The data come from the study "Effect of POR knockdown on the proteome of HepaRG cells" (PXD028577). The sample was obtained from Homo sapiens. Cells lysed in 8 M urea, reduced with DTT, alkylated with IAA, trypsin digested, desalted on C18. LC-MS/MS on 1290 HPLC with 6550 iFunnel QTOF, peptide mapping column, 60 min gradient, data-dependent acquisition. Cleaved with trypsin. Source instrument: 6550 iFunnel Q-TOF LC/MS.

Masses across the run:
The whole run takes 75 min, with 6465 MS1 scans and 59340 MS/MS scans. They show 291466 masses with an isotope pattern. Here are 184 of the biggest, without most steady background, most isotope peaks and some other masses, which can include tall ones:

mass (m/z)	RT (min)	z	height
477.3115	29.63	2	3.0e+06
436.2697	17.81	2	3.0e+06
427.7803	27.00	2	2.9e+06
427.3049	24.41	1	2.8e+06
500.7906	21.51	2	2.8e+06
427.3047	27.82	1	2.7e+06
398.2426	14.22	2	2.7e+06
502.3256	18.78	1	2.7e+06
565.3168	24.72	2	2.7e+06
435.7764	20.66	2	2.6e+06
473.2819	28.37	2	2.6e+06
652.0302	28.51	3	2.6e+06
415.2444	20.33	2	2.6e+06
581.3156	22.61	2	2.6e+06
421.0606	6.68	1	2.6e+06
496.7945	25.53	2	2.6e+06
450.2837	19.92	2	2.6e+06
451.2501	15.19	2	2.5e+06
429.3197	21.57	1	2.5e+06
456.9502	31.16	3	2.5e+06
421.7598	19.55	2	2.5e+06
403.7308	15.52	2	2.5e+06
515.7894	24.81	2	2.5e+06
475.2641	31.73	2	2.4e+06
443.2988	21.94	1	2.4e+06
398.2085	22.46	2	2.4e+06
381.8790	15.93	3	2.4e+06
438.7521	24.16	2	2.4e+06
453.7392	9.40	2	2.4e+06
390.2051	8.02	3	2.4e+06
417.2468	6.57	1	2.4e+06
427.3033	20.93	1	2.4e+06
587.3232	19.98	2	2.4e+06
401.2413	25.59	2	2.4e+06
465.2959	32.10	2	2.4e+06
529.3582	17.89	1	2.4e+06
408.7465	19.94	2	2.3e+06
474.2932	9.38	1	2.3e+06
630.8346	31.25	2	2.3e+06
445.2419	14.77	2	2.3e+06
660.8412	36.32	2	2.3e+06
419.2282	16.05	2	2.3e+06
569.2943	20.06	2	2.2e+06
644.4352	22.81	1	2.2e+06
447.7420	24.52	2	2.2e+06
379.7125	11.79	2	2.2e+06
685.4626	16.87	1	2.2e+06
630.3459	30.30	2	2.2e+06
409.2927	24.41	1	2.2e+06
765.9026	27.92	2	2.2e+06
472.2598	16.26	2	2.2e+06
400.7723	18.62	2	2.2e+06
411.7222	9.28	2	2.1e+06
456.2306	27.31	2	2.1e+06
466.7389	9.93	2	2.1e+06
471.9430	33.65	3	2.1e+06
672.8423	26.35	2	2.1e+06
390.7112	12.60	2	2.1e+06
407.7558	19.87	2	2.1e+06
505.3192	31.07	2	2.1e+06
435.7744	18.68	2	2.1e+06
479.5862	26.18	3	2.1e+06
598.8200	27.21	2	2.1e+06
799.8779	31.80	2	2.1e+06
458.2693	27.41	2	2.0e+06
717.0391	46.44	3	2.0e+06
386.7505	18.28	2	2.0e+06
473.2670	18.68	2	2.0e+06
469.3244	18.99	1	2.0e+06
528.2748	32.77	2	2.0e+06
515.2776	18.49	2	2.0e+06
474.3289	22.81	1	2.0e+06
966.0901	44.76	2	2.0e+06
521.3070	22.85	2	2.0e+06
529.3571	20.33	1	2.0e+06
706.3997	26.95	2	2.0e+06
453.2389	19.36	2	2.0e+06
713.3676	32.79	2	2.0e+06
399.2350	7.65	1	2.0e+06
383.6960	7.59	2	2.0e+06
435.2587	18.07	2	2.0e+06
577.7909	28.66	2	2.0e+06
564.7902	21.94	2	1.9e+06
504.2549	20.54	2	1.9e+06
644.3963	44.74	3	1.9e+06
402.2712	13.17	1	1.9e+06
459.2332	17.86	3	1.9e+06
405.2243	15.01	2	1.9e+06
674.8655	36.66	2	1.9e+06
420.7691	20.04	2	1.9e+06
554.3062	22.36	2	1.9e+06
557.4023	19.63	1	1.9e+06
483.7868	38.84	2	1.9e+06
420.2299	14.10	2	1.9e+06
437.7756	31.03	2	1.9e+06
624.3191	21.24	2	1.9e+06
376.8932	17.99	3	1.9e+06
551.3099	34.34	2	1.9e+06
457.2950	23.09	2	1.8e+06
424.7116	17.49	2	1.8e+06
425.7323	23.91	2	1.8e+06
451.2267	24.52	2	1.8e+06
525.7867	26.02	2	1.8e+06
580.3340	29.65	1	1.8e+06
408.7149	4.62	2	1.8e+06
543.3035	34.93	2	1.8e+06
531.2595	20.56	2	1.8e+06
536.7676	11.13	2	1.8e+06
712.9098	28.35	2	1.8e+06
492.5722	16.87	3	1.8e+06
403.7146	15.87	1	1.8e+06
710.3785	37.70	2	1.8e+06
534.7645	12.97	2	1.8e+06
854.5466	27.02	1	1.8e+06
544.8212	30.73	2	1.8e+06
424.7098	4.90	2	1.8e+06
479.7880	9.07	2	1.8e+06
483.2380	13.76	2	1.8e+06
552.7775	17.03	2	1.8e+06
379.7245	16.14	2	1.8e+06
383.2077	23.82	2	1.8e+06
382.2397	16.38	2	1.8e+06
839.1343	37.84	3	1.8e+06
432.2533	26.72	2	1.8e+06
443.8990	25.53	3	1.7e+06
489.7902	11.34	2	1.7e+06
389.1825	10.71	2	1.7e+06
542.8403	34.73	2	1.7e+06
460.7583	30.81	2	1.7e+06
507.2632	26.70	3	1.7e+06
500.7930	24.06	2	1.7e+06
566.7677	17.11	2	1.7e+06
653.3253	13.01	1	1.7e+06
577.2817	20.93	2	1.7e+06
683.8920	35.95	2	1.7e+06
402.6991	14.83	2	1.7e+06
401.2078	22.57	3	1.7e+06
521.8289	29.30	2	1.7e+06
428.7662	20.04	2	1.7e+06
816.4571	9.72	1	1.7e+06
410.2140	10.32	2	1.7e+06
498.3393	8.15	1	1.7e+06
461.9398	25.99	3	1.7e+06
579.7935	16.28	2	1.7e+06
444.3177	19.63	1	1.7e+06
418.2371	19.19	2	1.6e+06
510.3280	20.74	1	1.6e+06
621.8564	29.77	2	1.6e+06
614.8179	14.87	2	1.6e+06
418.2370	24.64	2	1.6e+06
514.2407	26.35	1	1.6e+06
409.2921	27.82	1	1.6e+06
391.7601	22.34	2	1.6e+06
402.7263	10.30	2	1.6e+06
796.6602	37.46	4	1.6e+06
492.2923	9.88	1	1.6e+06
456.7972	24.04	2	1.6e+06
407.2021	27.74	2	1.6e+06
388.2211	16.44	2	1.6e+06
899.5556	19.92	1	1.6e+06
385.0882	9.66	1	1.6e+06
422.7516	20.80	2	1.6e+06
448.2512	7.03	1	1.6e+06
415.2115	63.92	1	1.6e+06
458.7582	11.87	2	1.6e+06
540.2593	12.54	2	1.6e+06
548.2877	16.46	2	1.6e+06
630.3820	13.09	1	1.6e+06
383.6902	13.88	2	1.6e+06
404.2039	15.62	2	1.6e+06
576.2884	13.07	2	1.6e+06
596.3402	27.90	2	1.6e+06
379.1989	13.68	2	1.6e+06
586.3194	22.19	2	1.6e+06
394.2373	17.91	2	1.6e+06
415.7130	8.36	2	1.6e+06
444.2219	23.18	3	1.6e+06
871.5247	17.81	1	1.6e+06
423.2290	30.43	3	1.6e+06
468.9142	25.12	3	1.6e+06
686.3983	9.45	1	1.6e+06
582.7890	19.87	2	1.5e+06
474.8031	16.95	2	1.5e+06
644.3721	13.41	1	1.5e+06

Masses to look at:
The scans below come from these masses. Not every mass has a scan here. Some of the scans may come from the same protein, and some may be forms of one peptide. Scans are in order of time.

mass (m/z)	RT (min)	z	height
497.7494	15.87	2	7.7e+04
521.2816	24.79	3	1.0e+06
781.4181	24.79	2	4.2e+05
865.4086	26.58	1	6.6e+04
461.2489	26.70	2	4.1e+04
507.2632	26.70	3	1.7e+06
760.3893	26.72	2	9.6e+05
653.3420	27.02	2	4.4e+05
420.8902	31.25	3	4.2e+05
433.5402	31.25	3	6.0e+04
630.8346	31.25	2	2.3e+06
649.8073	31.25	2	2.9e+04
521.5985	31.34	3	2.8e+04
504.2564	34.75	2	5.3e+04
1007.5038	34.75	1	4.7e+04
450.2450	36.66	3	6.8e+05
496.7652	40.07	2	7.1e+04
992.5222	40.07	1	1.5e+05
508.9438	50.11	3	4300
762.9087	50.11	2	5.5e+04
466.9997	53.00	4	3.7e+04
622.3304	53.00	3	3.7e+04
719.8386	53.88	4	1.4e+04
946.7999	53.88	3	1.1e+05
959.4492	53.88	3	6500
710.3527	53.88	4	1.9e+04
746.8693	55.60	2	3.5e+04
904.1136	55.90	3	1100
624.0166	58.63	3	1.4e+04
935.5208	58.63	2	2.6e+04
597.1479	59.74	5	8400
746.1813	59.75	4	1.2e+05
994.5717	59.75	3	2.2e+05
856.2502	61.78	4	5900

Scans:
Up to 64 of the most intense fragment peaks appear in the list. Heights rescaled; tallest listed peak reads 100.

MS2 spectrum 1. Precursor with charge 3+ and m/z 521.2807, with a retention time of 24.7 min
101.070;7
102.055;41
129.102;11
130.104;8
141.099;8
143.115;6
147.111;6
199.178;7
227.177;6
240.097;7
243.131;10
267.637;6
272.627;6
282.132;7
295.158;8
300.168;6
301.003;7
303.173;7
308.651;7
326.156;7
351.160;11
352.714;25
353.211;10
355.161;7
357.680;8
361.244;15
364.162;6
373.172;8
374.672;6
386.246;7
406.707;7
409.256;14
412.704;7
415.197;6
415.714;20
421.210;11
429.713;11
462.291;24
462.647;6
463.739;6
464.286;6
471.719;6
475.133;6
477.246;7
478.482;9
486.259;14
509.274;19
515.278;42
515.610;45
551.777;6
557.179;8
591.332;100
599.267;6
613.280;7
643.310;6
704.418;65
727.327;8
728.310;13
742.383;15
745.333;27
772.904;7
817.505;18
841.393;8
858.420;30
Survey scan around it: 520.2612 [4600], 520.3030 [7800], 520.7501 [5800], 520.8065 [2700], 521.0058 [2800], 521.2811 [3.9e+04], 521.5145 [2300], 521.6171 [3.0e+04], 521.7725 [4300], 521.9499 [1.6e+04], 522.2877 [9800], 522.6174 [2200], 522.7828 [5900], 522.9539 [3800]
Hits:
- QKTEEELLETTLK (99%)
Peak assignments:
147.111 → y1
361.244 → y3
462.291 → y4
591.332 → y5
704.418 → y6
352.714 → y6(2+)
817.505 → y7
409.256 → y7(2+)
308.651 → b5(2+)
745.333 → b6
373.172 → b6(2+)
858.420 → b7
429.713 → b7(2+)
486.259 → b8(2+)
129.102 → y1-18
599.267 → b5-17
727.327 → b6-18
728.310 → b6-17
364.162 → b6-18(2+)
841.393 → b7-17
477.246 → b8-18(2+)
643.310 → b11-17(2+)
101.070 → a1
515.278 → precursor-18(3+)
515.610 → precursor-17(3+)
199.178 → int LL-28
227.177 → int LL
102.055 → imm(E)

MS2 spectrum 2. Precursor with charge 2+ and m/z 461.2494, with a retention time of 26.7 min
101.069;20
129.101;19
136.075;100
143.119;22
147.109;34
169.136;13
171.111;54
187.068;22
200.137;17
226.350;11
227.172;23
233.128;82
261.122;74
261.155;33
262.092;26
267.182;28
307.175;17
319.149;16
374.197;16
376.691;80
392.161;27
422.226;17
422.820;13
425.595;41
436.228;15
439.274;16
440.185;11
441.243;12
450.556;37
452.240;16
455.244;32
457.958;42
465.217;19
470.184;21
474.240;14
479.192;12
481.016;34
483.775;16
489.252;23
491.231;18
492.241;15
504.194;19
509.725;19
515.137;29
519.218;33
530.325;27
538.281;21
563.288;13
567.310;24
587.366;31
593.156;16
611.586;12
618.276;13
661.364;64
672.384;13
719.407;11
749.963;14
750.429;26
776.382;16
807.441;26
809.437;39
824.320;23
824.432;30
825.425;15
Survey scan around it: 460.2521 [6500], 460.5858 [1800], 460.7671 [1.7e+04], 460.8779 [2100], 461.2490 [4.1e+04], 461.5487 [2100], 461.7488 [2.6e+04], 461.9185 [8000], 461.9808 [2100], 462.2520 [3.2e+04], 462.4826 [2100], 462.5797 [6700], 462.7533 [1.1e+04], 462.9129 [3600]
Hits:
- PYMVGINK (90%)
Peak assignments:
261.155 → y2
530.325 → y5
661.364 → y6
824.432 → y7
261.122 → b2
392.161 → b3
491.231 → b4
129.101 → y1-18
233.128 → a2
452.240 → precursor-18(2+)
136.075 → imm(Y)

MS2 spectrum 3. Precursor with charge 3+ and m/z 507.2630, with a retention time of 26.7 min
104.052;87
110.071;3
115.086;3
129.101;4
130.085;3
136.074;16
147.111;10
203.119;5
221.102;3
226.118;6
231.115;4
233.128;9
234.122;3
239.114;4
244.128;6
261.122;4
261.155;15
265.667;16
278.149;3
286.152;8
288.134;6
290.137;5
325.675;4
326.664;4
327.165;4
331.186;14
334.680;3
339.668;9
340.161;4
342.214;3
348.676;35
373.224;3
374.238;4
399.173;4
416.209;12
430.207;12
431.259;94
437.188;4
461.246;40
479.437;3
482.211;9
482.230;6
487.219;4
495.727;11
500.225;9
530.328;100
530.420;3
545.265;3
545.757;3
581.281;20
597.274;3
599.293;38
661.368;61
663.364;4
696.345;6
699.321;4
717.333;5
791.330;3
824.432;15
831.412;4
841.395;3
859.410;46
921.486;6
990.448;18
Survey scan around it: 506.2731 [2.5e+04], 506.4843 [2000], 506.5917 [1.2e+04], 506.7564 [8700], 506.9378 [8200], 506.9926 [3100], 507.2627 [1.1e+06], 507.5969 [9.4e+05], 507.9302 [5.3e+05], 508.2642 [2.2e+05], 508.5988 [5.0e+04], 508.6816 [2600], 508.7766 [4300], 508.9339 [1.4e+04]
Compared with scan 2, the neutral mass is about 598.28 Da heavier. The two peak together, so the shorter may have broken off the longer in the ion source. The peaks in common include that scan's y2, y5, y6 and y7. Moved by the same mass: scan 2's b2 to 859.410 (b7 here), b3 to 990.448 (b8 here).
Hits:
- NFHTVPYMVGINK (99%)
Peak assignments:
147.111 → y1
261.155 → y2
374.238 → y3
431.259 → y4
530.328 → y5
265.667 → y5(2+)
661.368 → y6
331.186 → y6(2+)
824.432 → y7
921.486 → y8
461.246 → y8(2+)
399.173 → b3
500.225 → b4
599.293 → b5
696.345 → b6
348.676 → b6(2+)
859.410 → b7
430.207 → b7(2+)
990.448 → b8
495.727 → b8(2+)
545.265 → b9(2+)
129.101 → y1-18
130.085 → y1-17
244.128 → y2-17
482.211 → b4-18
581.281 → b5-18
339.668 → b6-18(2+)
340.161 → b6-17(2+)
841.395 → b7-18
487.219 → b8-17(2+)
234.122 → a2
831.412 → a7
203.119 → int MV-28
221.102 → int HT-18
231.115 → int MV
233.128 → int PY-28
239.114 → int HT
261.122 → int PY
288.134 → int MVG
104.052 → imm(M)
110.071 → imm(H)
136.074 → imm(Y)

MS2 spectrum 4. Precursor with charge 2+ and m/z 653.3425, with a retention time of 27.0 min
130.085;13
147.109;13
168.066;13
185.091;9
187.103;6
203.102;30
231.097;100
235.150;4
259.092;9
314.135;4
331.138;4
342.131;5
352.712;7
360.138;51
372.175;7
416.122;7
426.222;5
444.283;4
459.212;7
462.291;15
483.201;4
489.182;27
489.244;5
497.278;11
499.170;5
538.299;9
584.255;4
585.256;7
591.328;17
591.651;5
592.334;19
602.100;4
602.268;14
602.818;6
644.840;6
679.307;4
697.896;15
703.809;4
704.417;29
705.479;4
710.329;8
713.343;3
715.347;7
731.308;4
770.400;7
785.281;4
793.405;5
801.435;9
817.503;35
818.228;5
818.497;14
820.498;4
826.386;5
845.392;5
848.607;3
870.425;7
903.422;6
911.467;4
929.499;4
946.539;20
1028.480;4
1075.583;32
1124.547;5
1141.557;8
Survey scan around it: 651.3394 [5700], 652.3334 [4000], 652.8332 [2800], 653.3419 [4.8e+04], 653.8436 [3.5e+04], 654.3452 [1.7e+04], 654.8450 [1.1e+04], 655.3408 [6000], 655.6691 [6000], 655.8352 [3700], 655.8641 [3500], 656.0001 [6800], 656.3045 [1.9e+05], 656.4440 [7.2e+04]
Compared with scan 1, the neutral mass is about 256.15 Da lighter. Shared peaks include scan 1's y4, y5, y6, y6(2+) and y7. Moved by the same mass: that scan's b6 to 489.182 (b4 here), b7 to 602.268 (b5 here).
Hits:
- TEEELLETTLK (99%)
Peak assignments:
462.291 → y4
591.328 → y5
704.417 → y6
352.712 → y6(2+)
817.503 → y7
946.539 → y8
1075.583 → y9
538.299 → y9(2+)
602.818 → y10(2+)
231.097 → b2
360.138 → b3
489.182 → b4
602.268 → b5
715.347 → b6
130.085 → y1-17
444.283 → y4-18
342.131 → b3-18
584.255 → b5-18
826.386 → b7-18
1028.480 → b9-18
1141.557 → b10-18
203.102 → a2
259.092 → int EE
372.175 → int EEL

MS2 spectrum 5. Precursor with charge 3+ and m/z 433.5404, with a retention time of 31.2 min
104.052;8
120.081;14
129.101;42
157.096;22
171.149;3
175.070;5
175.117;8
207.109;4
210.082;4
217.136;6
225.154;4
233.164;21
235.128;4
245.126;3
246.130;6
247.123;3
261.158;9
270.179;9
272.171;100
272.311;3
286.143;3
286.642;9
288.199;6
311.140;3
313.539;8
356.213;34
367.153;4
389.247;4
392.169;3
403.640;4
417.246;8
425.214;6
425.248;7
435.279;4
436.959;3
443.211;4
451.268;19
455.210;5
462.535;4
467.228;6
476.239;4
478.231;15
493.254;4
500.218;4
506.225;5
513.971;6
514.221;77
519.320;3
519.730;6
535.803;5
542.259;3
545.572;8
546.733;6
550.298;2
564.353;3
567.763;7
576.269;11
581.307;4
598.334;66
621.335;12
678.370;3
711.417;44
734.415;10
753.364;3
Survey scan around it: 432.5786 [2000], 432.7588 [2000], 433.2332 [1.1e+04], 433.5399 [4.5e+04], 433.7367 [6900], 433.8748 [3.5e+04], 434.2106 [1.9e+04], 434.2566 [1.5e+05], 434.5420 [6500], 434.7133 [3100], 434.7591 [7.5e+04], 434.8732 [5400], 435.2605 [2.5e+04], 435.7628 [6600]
Hits:
- FLSLDLQGDPR with a calcium ion in place of two protons (+37.947 Da) (unlocalised) (90%)
Peak assignments:
175.117 → y1
272.171 → y2
286.642 → y5(2+)
519.730 → y9(2+)
576.269 → y10(2+)
261.158 → b2
567.763 → y10-17(2+)
233.164 → a2
120.081 → imm(F)

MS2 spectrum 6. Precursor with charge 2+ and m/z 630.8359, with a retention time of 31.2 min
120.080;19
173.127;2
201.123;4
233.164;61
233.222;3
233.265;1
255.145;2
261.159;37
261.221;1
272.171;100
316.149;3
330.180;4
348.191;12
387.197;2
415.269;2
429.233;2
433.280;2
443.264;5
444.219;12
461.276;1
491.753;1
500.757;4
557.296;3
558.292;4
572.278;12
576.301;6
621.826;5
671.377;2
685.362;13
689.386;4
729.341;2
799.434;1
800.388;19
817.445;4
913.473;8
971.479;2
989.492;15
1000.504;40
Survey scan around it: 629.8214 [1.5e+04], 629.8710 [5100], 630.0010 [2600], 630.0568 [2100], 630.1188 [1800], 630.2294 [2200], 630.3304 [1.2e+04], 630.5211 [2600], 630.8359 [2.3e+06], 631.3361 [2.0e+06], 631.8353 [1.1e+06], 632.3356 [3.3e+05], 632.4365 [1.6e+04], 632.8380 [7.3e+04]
Against scan 5, this peptide measures about 37.94 Da lighter. Recurring here: scan 5's b2 and y2. Moved by the same mass, divided by the ion's charge: that scan's y9(2+) to 500.757, y10(2+) to 557.296.
Hits:
- FLSLDLQGDPR (99%)
Peak assignments:
272.171 → y2
387.197 → y3
444.219 → y4
572.278 → y5
685.362 → y6
800.388 → y7
913.473 → y8
1000.504 → y9
500.757 → y9(2+)
557.296 → y10(2+)
261.159 → b2
348.191 → b3
461.276 → b4
576.301 → b5
689.386 → b6
817.445 → b7
989.492 → b9
255.145 → y2-17
491.753 → y9-18(2+)
330.180 → b3-18
443.264 → b4-18
558.292 → b5-18
671.377 → b6-18
799.434 → b7-18
971.479 → b9-18
233.164 → a2
433.280 → a4
621.826 → precursor-18(2+)
173.127 → int LS-28
201.123 → int LS
316.149 → int SLD
429.233 → int LSLD
120.080 → imm(F)

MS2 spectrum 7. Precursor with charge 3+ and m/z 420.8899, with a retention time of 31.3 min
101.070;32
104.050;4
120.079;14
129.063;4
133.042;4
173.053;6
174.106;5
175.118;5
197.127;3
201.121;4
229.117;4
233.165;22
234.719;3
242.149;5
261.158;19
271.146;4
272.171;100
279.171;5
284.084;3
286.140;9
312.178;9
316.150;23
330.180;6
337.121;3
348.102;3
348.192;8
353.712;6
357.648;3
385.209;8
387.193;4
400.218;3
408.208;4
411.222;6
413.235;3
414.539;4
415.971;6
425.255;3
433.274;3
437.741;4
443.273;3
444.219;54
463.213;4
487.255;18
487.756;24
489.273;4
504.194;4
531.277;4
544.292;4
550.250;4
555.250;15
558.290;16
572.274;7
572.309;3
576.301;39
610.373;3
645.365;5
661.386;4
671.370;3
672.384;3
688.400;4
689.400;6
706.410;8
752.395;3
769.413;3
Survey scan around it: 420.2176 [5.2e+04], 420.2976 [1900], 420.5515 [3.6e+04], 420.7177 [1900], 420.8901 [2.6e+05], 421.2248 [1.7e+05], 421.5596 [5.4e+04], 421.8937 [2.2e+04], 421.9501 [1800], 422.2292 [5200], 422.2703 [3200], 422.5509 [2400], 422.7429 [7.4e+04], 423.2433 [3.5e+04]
The same neutral mass as scan 6, at another charge and at about the same time. Shared peaks include that scan's b2, b3, b5, b6, y2, y3, y4 and y5.
Hits:
- FLSLDLQGDPR (99%)
Peak assignments:
175.118 → y1
272.171 → y2
387.193 → y3
444.219 → y4
572.274 → y5
261.158 → b2
348.192 → b3
576.301 → b5
689.400 → b6
555.250 → y5-17
330.180 → b3-18
443.273 → b4-18
558.290 → b5-18
671.370 → b6-18
233.165 → a2
661.386 → a6
173.053 → int GD
201.121 → int LS
229.117 → int LD
242.149 → int LQ
316.150 → int SLD
101.070 → imm(Q)
120.079 → imm(F)

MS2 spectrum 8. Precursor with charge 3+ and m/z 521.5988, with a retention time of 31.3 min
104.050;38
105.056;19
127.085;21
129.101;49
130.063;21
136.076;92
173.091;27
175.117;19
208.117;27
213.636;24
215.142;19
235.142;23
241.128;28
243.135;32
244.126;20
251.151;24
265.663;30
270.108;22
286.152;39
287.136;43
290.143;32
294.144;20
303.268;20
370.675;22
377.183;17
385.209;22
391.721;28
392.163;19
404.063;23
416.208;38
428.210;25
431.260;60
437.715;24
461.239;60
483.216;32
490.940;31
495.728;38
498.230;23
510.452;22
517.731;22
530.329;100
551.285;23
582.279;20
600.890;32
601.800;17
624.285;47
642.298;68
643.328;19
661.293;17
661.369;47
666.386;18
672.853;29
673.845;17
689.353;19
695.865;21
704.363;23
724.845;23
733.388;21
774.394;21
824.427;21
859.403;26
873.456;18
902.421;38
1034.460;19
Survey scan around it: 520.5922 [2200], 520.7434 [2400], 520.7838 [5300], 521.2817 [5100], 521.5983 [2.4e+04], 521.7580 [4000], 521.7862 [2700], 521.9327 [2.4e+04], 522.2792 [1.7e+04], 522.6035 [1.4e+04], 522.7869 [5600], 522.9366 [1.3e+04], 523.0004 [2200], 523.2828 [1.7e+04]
Hits: unidentified

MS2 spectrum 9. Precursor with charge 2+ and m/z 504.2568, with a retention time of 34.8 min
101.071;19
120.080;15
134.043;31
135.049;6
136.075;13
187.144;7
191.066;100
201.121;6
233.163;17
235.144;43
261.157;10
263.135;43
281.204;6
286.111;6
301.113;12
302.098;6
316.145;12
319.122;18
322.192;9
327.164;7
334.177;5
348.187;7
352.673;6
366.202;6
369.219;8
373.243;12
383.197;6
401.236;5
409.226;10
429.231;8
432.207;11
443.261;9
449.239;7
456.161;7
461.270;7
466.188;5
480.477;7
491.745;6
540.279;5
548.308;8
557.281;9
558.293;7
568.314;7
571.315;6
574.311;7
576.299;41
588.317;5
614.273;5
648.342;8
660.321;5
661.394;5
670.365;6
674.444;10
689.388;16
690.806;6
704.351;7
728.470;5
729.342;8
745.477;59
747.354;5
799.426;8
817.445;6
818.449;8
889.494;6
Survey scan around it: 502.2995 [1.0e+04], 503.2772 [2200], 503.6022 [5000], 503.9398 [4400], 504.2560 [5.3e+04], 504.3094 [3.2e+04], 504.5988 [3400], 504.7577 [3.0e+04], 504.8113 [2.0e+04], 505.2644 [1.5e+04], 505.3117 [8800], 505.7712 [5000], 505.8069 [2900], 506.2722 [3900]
Relative to scan 7, the neutral mass is about 253.15 Da lighter. Shared peaks include scan 7's b2, b3, b5 and b6. Moved by the same mass: that scan's y3 to 134.043 (y1 here), y4 to 191.066 (y2 here), y5 to 319.122 (y3 here).
Hits:
- FLSLDLQGD (99%)
Peak assignments:
134.043 → y1
191.066 → y2
319.122 → y3
432.207 → y4
660.321 → y6
747.354 → y7
261.157 → b2
348.187 → b3
461.270 → b4
576.299 → b5
689.388 → b6
817.445 → b7
301.113 → y3-18
302.098 → y3-17
729.342 → y7-18
443.261 → b4-18
558.293 → b5-18
799.426 → b7-18
233.163 → a2
548.308 → a5
201.121 → int LS
429.231 → int LSLD
101.071 → imm(Q)
120.080 → imm(F)

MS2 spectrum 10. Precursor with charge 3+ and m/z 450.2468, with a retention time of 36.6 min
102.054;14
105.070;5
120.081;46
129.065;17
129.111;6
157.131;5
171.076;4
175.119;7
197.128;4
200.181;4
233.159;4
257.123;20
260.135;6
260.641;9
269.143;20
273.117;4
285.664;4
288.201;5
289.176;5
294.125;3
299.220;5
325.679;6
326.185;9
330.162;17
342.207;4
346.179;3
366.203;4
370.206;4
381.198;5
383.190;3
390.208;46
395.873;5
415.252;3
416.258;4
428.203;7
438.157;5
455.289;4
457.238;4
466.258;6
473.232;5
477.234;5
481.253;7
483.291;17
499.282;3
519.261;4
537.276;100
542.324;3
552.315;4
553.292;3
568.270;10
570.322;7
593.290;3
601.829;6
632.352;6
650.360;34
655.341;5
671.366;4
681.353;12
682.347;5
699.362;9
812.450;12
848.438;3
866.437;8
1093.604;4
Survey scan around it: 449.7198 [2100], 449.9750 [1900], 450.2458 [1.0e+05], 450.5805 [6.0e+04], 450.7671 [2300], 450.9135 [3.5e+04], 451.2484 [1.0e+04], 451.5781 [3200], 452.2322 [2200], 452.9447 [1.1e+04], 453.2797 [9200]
Hits:
- AGQLLSELFTNR (65%)
- AGQLISELFTNR (30%)
Peak assignments for the first candidate:
175.119 → y1
390.208 → y3
537.276 → y4
269.143 → y4(2+)
650.360 → y5
866.437 → y7
129.065 → b2
257.123 → b3
370.206 → b4
483.291 → b5
570.322 → b6
699.362 → b7
812.450 → b8
519.261 → y4-18
260.135 → y4-18(2+)
632.352 → y5-18
381.198 → y6-18(2+)
481.253 → y8-18(2+)
601.829 → y10-18(2+)
552.315 → b6-18
553.292 → b6-17
681.353 → b7-18
542.324 → a6
671.366 → a7
330.162 → int LSE
477.234 → int SELF
102.054 → imm(E)
120.081 → imm(F)

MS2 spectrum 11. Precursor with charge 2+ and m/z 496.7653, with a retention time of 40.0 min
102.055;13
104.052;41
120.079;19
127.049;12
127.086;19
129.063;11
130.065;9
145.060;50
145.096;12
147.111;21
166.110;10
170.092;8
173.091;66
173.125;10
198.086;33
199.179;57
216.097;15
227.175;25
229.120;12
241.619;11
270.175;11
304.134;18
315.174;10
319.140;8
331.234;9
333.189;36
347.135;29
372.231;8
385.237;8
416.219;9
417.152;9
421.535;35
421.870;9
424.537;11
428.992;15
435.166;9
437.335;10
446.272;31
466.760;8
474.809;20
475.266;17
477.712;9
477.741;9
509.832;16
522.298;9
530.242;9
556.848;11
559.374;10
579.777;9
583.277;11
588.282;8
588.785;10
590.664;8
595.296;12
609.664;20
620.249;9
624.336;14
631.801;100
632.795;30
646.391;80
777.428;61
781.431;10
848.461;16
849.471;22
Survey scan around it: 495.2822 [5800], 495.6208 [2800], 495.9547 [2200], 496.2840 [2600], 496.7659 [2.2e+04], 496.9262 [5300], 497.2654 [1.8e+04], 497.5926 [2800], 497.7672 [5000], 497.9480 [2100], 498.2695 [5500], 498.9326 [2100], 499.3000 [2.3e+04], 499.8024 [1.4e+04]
Hits:
- (+43.01)-TAMSLLWK (90%)
Peak assignments:
147.111 → y1
333.189 → y2
446.272 → y3
646.391 → y5
777.428 → y6
848.461 → y7
145.060 → b1
216.097 → b2
347.135 → b3
416.219 → y7-17(2+)
198.086 → b2-18
319.140 → a3
104.052 → imm(M)

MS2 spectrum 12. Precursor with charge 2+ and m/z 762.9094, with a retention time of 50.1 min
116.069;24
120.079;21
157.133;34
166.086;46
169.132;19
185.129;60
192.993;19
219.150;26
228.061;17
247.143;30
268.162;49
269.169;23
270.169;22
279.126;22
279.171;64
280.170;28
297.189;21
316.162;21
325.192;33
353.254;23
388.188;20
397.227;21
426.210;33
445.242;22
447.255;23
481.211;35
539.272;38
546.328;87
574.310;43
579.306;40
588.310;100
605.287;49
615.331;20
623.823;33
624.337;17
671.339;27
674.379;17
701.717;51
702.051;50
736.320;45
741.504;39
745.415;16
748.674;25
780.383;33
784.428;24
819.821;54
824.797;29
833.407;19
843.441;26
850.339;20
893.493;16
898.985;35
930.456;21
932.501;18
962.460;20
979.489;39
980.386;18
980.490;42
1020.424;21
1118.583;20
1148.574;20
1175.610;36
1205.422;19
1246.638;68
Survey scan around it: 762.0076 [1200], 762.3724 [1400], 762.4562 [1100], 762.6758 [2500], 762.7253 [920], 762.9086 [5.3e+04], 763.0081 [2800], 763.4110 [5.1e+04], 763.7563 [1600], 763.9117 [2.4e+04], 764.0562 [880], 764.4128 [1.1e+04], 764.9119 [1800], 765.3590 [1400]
Hits:
- FVSLEGFAQPVAIF (99%)
Peak assignments:
166.086 → y1
279.171 → y2
546.328 → y5
674.379 → y6
745.415 → y7
247.143 → b2
447.255 → b4
780.383 → b7
979.489 → b9
1175.610 → b11
1246.638 → b12
932.501 → y9-17
316.162 → b3-18
833.407 → b8-18
962.460 → b9-17
219.150 → a2
268.162 → int PVA
120.079 → imm(F)
980.490 → b9+i

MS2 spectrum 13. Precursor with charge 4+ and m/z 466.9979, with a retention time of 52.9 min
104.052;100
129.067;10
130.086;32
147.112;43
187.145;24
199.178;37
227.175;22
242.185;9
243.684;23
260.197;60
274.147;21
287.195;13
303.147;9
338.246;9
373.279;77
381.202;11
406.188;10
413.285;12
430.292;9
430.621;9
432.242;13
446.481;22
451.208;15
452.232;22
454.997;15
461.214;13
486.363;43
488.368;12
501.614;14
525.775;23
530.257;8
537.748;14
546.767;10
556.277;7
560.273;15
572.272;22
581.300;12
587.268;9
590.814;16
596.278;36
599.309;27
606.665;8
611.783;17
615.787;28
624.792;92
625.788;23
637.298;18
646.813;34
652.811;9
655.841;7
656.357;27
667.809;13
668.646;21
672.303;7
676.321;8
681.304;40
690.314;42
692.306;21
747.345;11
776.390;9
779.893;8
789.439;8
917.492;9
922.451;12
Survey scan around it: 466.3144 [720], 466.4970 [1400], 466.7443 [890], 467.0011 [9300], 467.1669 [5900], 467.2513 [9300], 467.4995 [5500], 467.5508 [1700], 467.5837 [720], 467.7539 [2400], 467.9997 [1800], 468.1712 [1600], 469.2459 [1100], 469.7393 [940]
Hits:
- ESQPLLGTVIDGMLLLK, carrying a potassium ion in place of a proton (+37.956 Da) at an undetermined site (35%)
Peak assignments:
147.112 → y1
260.197 → y2
373.279 → y3
187.145 → y3(2+)
486.363 → y4
243.684 → y4(2+)
599.309 → y11(2+)
130.086 → y1-17
242.185 → y2-18
590.814 → y11-17(2+)
104.052 → imm(M)

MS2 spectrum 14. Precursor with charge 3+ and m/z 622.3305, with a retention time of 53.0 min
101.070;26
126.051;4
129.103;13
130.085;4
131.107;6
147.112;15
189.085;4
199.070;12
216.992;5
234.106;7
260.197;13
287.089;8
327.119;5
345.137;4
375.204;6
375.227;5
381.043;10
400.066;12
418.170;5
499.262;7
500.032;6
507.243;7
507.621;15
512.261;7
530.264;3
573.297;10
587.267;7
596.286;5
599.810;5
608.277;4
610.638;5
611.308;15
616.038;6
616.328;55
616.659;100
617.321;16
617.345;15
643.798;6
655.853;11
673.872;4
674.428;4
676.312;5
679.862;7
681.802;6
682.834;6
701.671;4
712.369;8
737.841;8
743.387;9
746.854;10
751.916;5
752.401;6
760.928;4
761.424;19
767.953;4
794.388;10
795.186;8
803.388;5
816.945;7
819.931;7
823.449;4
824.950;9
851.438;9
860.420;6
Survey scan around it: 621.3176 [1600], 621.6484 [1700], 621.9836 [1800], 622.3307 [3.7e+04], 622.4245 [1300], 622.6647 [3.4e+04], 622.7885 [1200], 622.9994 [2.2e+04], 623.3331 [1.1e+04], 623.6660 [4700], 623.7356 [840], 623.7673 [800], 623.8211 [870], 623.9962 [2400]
Hits:
- ESQPLLGTVIDGMLLLK plus a calcium ion in place of two protons (+37.947 Da), site not determined (40%)
Peak assignments:
147.112 → y1
260.197 → y2
674.428 → y6
655.853 → y12(2+)
760.928 → y14(2+)
824.950 → y15(2+)
345.137 → b3
129.103 → y1-18
130.085 → y1-17
751.916 → y14-18(2+)
752.401 → y14-17(2+)
199.070 → b2-18
189.085 → a2
616.328 → precursor-18(3+)
616.659 → precursor-17(3+)
101.070 → imm(Q)

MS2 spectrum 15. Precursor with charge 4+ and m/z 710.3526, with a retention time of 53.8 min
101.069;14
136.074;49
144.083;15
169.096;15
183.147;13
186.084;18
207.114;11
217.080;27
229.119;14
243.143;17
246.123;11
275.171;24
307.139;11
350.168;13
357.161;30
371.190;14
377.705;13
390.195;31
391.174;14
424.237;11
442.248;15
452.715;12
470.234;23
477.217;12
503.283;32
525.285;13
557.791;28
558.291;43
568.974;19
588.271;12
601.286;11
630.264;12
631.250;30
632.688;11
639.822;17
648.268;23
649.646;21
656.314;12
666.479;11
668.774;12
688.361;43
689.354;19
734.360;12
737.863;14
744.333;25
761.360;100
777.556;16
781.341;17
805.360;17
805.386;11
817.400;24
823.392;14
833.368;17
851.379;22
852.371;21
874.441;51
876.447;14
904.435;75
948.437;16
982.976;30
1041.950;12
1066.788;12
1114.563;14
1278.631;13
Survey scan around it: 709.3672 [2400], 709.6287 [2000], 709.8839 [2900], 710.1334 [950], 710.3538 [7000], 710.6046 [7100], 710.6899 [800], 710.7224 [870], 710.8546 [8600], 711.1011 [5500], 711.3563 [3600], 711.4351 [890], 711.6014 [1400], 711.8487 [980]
Hits:
- QEFGWLIPMQLMSYPLSEGQLDQK (90%)
Peak assignments:
275.171 → y2
390.195 → y3
503.283 → y4
688.361 → y6
817.400 → y7
904.435 → y8
452.715 → y8(2+)
1114.563 → y10
557.791 → y10(2+)
982.976 → y17(2+)
648.268 → b5
761.360 → b6
874.441 → b7
243.143 → y4-18(2+)
630.264 → b5-18
631.250 → b5-17
744.333 → b6-17
101.069 → a1
217.080 → int SE
229.119 → int LD
357.161 → int PMQ
391.174 → int FGW
601.286 → int PMQLM
136.074 → imm(Y)

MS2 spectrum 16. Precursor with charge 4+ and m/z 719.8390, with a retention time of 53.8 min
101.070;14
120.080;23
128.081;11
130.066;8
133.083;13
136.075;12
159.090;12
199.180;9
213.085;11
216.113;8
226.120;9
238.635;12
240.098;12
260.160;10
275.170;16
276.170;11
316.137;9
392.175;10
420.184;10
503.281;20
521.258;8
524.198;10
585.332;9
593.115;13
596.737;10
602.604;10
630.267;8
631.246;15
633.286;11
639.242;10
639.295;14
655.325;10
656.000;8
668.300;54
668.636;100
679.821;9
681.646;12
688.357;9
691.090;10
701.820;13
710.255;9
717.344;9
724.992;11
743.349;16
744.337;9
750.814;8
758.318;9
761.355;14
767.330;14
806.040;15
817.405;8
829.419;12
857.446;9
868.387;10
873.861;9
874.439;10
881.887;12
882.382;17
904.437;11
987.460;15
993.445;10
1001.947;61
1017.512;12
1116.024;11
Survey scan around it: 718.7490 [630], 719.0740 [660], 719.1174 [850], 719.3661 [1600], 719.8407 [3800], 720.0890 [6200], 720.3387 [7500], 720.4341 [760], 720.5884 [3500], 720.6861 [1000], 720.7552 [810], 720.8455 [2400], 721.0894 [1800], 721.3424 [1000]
Hits: no confident match

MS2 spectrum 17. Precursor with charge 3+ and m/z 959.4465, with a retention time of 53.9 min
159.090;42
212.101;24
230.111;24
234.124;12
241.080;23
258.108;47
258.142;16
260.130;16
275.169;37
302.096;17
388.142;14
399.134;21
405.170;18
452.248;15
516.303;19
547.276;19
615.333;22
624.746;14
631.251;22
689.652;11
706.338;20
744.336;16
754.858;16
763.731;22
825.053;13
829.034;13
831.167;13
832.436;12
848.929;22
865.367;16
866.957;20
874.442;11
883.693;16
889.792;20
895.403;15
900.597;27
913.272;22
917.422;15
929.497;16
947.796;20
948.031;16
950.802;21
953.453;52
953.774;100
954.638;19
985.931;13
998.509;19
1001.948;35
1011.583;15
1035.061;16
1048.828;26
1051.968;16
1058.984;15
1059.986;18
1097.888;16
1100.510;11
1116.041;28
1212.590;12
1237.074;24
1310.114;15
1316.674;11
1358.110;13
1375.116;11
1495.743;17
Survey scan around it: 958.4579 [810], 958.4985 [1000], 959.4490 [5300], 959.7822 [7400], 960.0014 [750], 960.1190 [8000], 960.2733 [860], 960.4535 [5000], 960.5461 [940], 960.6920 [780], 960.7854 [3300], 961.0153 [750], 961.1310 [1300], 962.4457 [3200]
Hits: no reliable match

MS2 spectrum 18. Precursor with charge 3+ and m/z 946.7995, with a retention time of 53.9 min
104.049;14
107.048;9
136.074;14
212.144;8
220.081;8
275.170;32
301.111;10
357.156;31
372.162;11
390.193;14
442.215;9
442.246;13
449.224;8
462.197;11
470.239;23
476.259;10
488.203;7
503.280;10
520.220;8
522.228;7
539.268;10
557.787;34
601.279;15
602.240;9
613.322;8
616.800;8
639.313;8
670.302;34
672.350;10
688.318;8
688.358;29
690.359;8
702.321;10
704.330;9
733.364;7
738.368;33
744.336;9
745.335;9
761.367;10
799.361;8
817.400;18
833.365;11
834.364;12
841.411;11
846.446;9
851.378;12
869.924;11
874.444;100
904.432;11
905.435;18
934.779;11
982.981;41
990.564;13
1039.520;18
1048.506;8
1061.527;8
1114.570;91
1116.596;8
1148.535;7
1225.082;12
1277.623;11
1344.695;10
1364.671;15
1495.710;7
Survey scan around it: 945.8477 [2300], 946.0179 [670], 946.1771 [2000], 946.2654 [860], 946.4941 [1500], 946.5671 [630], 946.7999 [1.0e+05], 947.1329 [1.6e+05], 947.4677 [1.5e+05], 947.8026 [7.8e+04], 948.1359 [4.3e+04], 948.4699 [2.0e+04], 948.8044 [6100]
Same neutral mass as scan 15, in a different charge state and at about the same time. The peaks in common include scan 15's y3, y4, y6, y7, y8, y10, y10(2+) and y17(2+).
Hits:
- QEFGWLIPMQLMSYPLSEGQLDQK (99%)
Peak assignments:
275.170 → y2
390.193 → y3
503.280 → y4
688.358 → y6
817.400 → y7
904.432 → y8
1114.570 → y10
557.787 → y10(2+)
1277.623 → y11
639.313 → y11(2+)
1364.671 → y12
1495.710 → y13
982.981 → y17(2+)
1039.520 → y18(2+)
462.197 → b4
761.367 → b6
874.444 → b7
613.322 → y5-18
744.336 → b6-17
733.364 → a6
846.446 → a7
357.156 → int PMQ
470.239 → int IPMQ
520.220 → int EFGW
601.279 → int PMQLM
136.074 → imm(Y)

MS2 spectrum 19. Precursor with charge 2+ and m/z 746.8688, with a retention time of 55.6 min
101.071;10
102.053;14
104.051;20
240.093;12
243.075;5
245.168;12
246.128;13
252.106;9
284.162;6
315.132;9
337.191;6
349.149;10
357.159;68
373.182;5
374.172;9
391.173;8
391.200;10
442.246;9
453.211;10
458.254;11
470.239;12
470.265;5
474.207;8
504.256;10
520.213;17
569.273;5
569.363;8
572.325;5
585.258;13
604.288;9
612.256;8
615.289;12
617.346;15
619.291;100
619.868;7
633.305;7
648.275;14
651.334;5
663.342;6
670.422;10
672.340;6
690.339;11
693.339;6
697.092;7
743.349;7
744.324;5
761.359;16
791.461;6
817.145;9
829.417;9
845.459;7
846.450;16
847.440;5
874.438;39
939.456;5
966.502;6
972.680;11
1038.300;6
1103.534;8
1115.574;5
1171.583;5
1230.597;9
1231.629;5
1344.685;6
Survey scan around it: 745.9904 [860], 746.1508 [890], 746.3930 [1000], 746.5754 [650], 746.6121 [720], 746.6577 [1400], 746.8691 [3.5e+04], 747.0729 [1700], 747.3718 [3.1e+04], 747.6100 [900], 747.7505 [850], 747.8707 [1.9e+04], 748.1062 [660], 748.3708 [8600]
Relative to scan 15, the neutral mass is about 1345.66 Da lighter. Shared peaks include scan 15's b5, b6 and b7.
Hits:
- QEFGWLIPMQLM (75%)
Peak assignments:
391.200 → y3
619.291 → y5
845.459 → y7
648.275 → b5
761.359 → b6
874.438 → b7
1230.597 → b10
374.172 → y3-17
743.349 → b6-18
101.071 → a1
846.450 → a7
357.159 → int PMQ
391.173 → int FGW
470.239 → int IPMQ
504.256 → int FGWL
104.051 → imm(M)

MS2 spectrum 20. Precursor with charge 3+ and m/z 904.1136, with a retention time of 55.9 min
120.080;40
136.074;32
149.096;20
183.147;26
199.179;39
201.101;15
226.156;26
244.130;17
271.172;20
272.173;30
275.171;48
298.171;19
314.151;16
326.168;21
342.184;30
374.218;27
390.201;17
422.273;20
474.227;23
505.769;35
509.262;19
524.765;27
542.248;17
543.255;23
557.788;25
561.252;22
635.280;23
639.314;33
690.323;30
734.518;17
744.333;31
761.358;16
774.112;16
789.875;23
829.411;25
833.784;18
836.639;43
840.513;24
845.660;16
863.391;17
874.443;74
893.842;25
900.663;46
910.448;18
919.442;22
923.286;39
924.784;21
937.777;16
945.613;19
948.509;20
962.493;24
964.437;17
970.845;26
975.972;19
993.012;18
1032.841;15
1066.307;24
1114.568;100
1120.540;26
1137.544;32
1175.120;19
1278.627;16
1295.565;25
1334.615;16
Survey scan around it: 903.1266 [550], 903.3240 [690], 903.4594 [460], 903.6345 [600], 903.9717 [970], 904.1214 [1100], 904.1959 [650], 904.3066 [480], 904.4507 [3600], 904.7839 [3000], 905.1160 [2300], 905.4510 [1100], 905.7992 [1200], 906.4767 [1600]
Hits:
- QEFGWLIPMLMSYPLSEGQLDQK (90%)
Peak assignments:
275.171 → y2
390.201 → y3
509.262 → y9(2+)
1114.568 → y10
557.788 → y10(2+)
639.314 → y11(2+)
761.358 → b6
874.443 → b7
744.333 → b6-17
342.184 → int IPM
120.080 → imm(F)
136.074 → imm(Y)

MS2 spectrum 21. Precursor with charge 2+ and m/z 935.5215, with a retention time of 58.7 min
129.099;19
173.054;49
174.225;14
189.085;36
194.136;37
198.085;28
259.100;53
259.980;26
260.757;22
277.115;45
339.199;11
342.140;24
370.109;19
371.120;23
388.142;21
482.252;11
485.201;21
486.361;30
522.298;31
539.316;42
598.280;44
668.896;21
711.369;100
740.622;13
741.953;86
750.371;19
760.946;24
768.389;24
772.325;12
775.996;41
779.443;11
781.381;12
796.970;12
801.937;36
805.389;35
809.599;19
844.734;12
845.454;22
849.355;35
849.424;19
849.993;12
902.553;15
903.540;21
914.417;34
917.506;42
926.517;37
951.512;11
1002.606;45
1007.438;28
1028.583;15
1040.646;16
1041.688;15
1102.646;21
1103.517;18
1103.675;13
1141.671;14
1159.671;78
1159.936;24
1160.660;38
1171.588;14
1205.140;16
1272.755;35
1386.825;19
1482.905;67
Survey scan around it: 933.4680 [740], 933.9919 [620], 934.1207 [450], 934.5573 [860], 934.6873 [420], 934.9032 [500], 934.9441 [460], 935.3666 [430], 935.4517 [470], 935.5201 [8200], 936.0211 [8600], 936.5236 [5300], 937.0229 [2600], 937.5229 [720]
Hits:
- (+43.01)-ESQPLLGTVIDGMLLLK (90%)
Peak assignments:
486.361 → y4
902.553 → y8
1102.646 → y10
1159.671 → y11
1272.755 → y12
1482.905 → y14
741.953 → y14(2+)
173.054 → b1
388.142 → b3
485.201 → b4
598.280 → b5
711.369 → b6
768.389 → b7
1141.671 → y11-18
796.970 → y15-18(2+)
371.120 → b3-17
750.371 → b7-18
926.517 → precursor-18(2+)
339.199 → int QPL

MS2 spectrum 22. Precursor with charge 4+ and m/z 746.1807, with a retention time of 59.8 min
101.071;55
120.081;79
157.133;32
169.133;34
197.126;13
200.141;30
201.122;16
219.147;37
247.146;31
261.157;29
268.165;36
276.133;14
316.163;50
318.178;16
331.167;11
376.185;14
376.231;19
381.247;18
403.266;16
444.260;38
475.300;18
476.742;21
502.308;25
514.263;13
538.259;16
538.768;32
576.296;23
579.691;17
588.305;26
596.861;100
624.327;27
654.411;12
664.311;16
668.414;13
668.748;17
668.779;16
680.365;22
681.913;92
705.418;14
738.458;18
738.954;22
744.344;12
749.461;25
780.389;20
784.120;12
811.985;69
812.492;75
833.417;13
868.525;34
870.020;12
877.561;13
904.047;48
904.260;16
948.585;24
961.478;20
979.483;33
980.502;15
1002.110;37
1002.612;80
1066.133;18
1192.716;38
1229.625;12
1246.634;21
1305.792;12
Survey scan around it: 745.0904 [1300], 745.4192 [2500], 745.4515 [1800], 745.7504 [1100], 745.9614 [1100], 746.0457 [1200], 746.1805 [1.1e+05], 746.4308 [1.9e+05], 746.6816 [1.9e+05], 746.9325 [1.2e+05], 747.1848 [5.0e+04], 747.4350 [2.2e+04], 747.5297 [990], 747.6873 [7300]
Relative to scan 12, the neutral mass is about 1456.89 Da heavier. Shared peaks include that scan's b2, b7, b9 and b12.
Hits:
- FVSLEGFAQPVAIFLGIPFAKPPLGPLR (99%)
Peak assignments:
749.461 → y7
877.561 → y8
948.585 → y9
1192.716 → y11
596.861 → y11(2+)
1305.792 → y12
681.913 → y13(2+)
738.458 → y14(2+)
811.985 → y15(2+)
868.525 → y16(2+)
904.047 → y17(2+)
1002.110 → y19(2+)
668.414 → y19(3+)
1066.133 → y20(2+)
247.146 → b2
576.296 → b5
780.389 → b7
979.483 → b9
1246.634 → b12
316.163 → b3-18
833.417 → b8-18
961.478 → b9-18
1229.625 → b12-17
219.147 → a2
169.133 → int PV-28
197.126 → int PV
201.122 → int SL
261.157 → int IF
268.165 → int PVA
276.133 → int GFA
318.178 → int FLG
381.247 → int PVAI
444.260 → int PFAK
101.071 → imm(Q)
120.081 → imm(F)
668.748 → y19(3+)+i
738.954 → y14(2+)+i
812.492 → y15(2+)+i
1002.612 → y19(2+)+i

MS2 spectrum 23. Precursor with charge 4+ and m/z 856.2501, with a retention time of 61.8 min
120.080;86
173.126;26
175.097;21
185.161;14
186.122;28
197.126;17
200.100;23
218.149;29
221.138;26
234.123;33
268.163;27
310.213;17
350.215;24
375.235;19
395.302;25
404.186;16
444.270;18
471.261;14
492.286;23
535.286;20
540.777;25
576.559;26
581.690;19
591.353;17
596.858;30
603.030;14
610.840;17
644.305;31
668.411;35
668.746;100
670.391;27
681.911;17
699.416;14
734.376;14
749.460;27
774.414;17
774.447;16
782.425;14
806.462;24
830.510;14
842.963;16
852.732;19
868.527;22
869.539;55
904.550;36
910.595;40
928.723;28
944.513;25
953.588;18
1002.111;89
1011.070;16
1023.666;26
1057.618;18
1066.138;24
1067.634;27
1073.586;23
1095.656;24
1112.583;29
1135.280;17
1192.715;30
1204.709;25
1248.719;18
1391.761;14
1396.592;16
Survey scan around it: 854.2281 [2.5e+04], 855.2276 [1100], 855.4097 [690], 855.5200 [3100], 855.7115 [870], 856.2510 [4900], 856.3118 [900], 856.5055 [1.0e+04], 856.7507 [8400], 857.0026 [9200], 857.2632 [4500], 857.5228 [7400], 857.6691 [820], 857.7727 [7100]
Hits:
- (+43.01)-VLGKFVSLEGFAQPVAIFLGIPFAKPPLGPLR (25%)
- VLGK(+43.01)FVSLEGFAQPVAIFLGIPFAKPPLGPLR (10%)
Peak assignments for the first candidate:
749.460 → y7
375.235 → y7(2+)
1095.656 → y10
1192.715 → y11
596.858 → y11(2+)
681.911 → y13(2+)
868.527 → y16(2+)
603.030 → y17(3+)
953.588 → y18(2+)
1002.111 → y19(2+)
668.411 → y19(3+)
1066.138 → y20(2+)
774.447 → b7
444.270 → b8(2+)
1073.586 → b10
610.840 → b11(2+)
1057.618 → y20-17(2+)
670.391 → b6-17
268.163 → int PVA
120.080 → imm(F)

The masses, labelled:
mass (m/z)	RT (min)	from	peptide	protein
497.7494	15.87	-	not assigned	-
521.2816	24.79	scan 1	QKTEEELLETTLK	CES1
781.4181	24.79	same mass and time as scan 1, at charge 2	QKTEEELLETTLK	CES1
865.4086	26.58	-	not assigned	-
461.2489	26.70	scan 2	PYMVGINK	CES1
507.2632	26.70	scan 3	NFHTVPYMVGINK	CES1
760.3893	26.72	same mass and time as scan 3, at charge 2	NFHTVPYMVGINK	CES1
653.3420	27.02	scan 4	TEEELLETTLK	CES1
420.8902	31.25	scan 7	FLSLDLQGDPR	CES1
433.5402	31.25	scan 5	FLSLDLQGDPR with a calcium ion in place of two protons (+37.947 Da) (unlocalised)	CES1
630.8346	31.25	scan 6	FLSLDLQGDPR	CES1
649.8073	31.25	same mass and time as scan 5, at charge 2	FLSLDLQGDPR, carrying a calcium ion in place of two protons (+37.947 Da) at an undetermined site	CES1
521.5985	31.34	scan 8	not assigned	-
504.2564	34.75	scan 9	FLSLDLQGD	CES1
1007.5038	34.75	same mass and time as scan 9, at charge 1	FLSLDLQGD	CES1
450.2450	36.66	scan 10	AGQLLSELFTNR (I or L uncertain)	CES1 (or a close relative)
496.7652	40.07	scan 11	(+43.01)-TAMSLLWK	CES1
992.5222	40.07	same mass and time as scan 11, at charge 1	(+43.01)-TAMSLLWK	CES1
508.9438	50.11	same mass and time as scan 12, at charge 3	FVSLEGFAQPVAIF	CES1
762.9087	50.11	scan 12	FVSLEGFAQPVAIF	CES1
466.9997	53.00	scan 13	ESQPLLGTVIDGMLLLK + a potassium ion in place of a proton (+37.956 Da) (site open) (only a guess)	CES1, if the peptide is right
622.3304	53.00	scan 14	ESQPLLGTVIDGMLLLK plus a calcium ion in place of two protons (+37.947 Da), site not determined (only a guess)	CES1, if the peptide is right
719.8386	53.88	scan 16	not assigned	-
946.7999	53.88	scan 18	QEFGWLIPMQLMSYPLSEGQLDQK	CES1
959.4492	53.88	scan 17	not assigned	-
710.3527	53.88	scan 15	QEFGWLIPMQLMSYPLSEGQLDQK	CES1
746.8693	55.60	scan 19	QEFGWLIPMQLM (uncertain)	CES1, if the peptide is right
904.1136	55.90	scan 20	QEFGWLIPMLMSYPLSEGQLDQK	a variant or close relative of CES1
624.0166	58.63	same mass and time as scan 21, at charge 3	(+43.01)-ESQPLLGTVIDGMLLLK	CES1
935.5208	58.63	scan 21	(+43.01)-ESQPLLGTVIDGMLLLK	CES1
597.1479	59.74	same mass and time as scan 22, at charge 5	FVSLEGFAQPVAIFLGIPFAKPPLGPLR	CES1
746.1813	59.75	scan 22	FVSLEGFAQPVAIFLGIPFAKPPLGPLR	CES1
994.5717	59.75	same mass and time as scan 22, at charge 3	FVSLEGFAQPVAIFLGIPFAKPPLGPLR	CES1
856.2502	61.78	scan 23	(+43.01)-VLGKFVSLEGFAQPVAIFLGIPFAKPPLGPLR (only a guess)	CES1, if the peptide is right

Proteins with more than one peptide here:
- Scans 1, 2, 3, 4, 5, 6, 7, 9, 10, 11, 12, 15, 18, 20, 21 and 22: 13 peptides of Liver carboxylesterase 1 (CES1, P23141) or of its close relatives. Scans 13, 14, 19 and 23 may belong here too.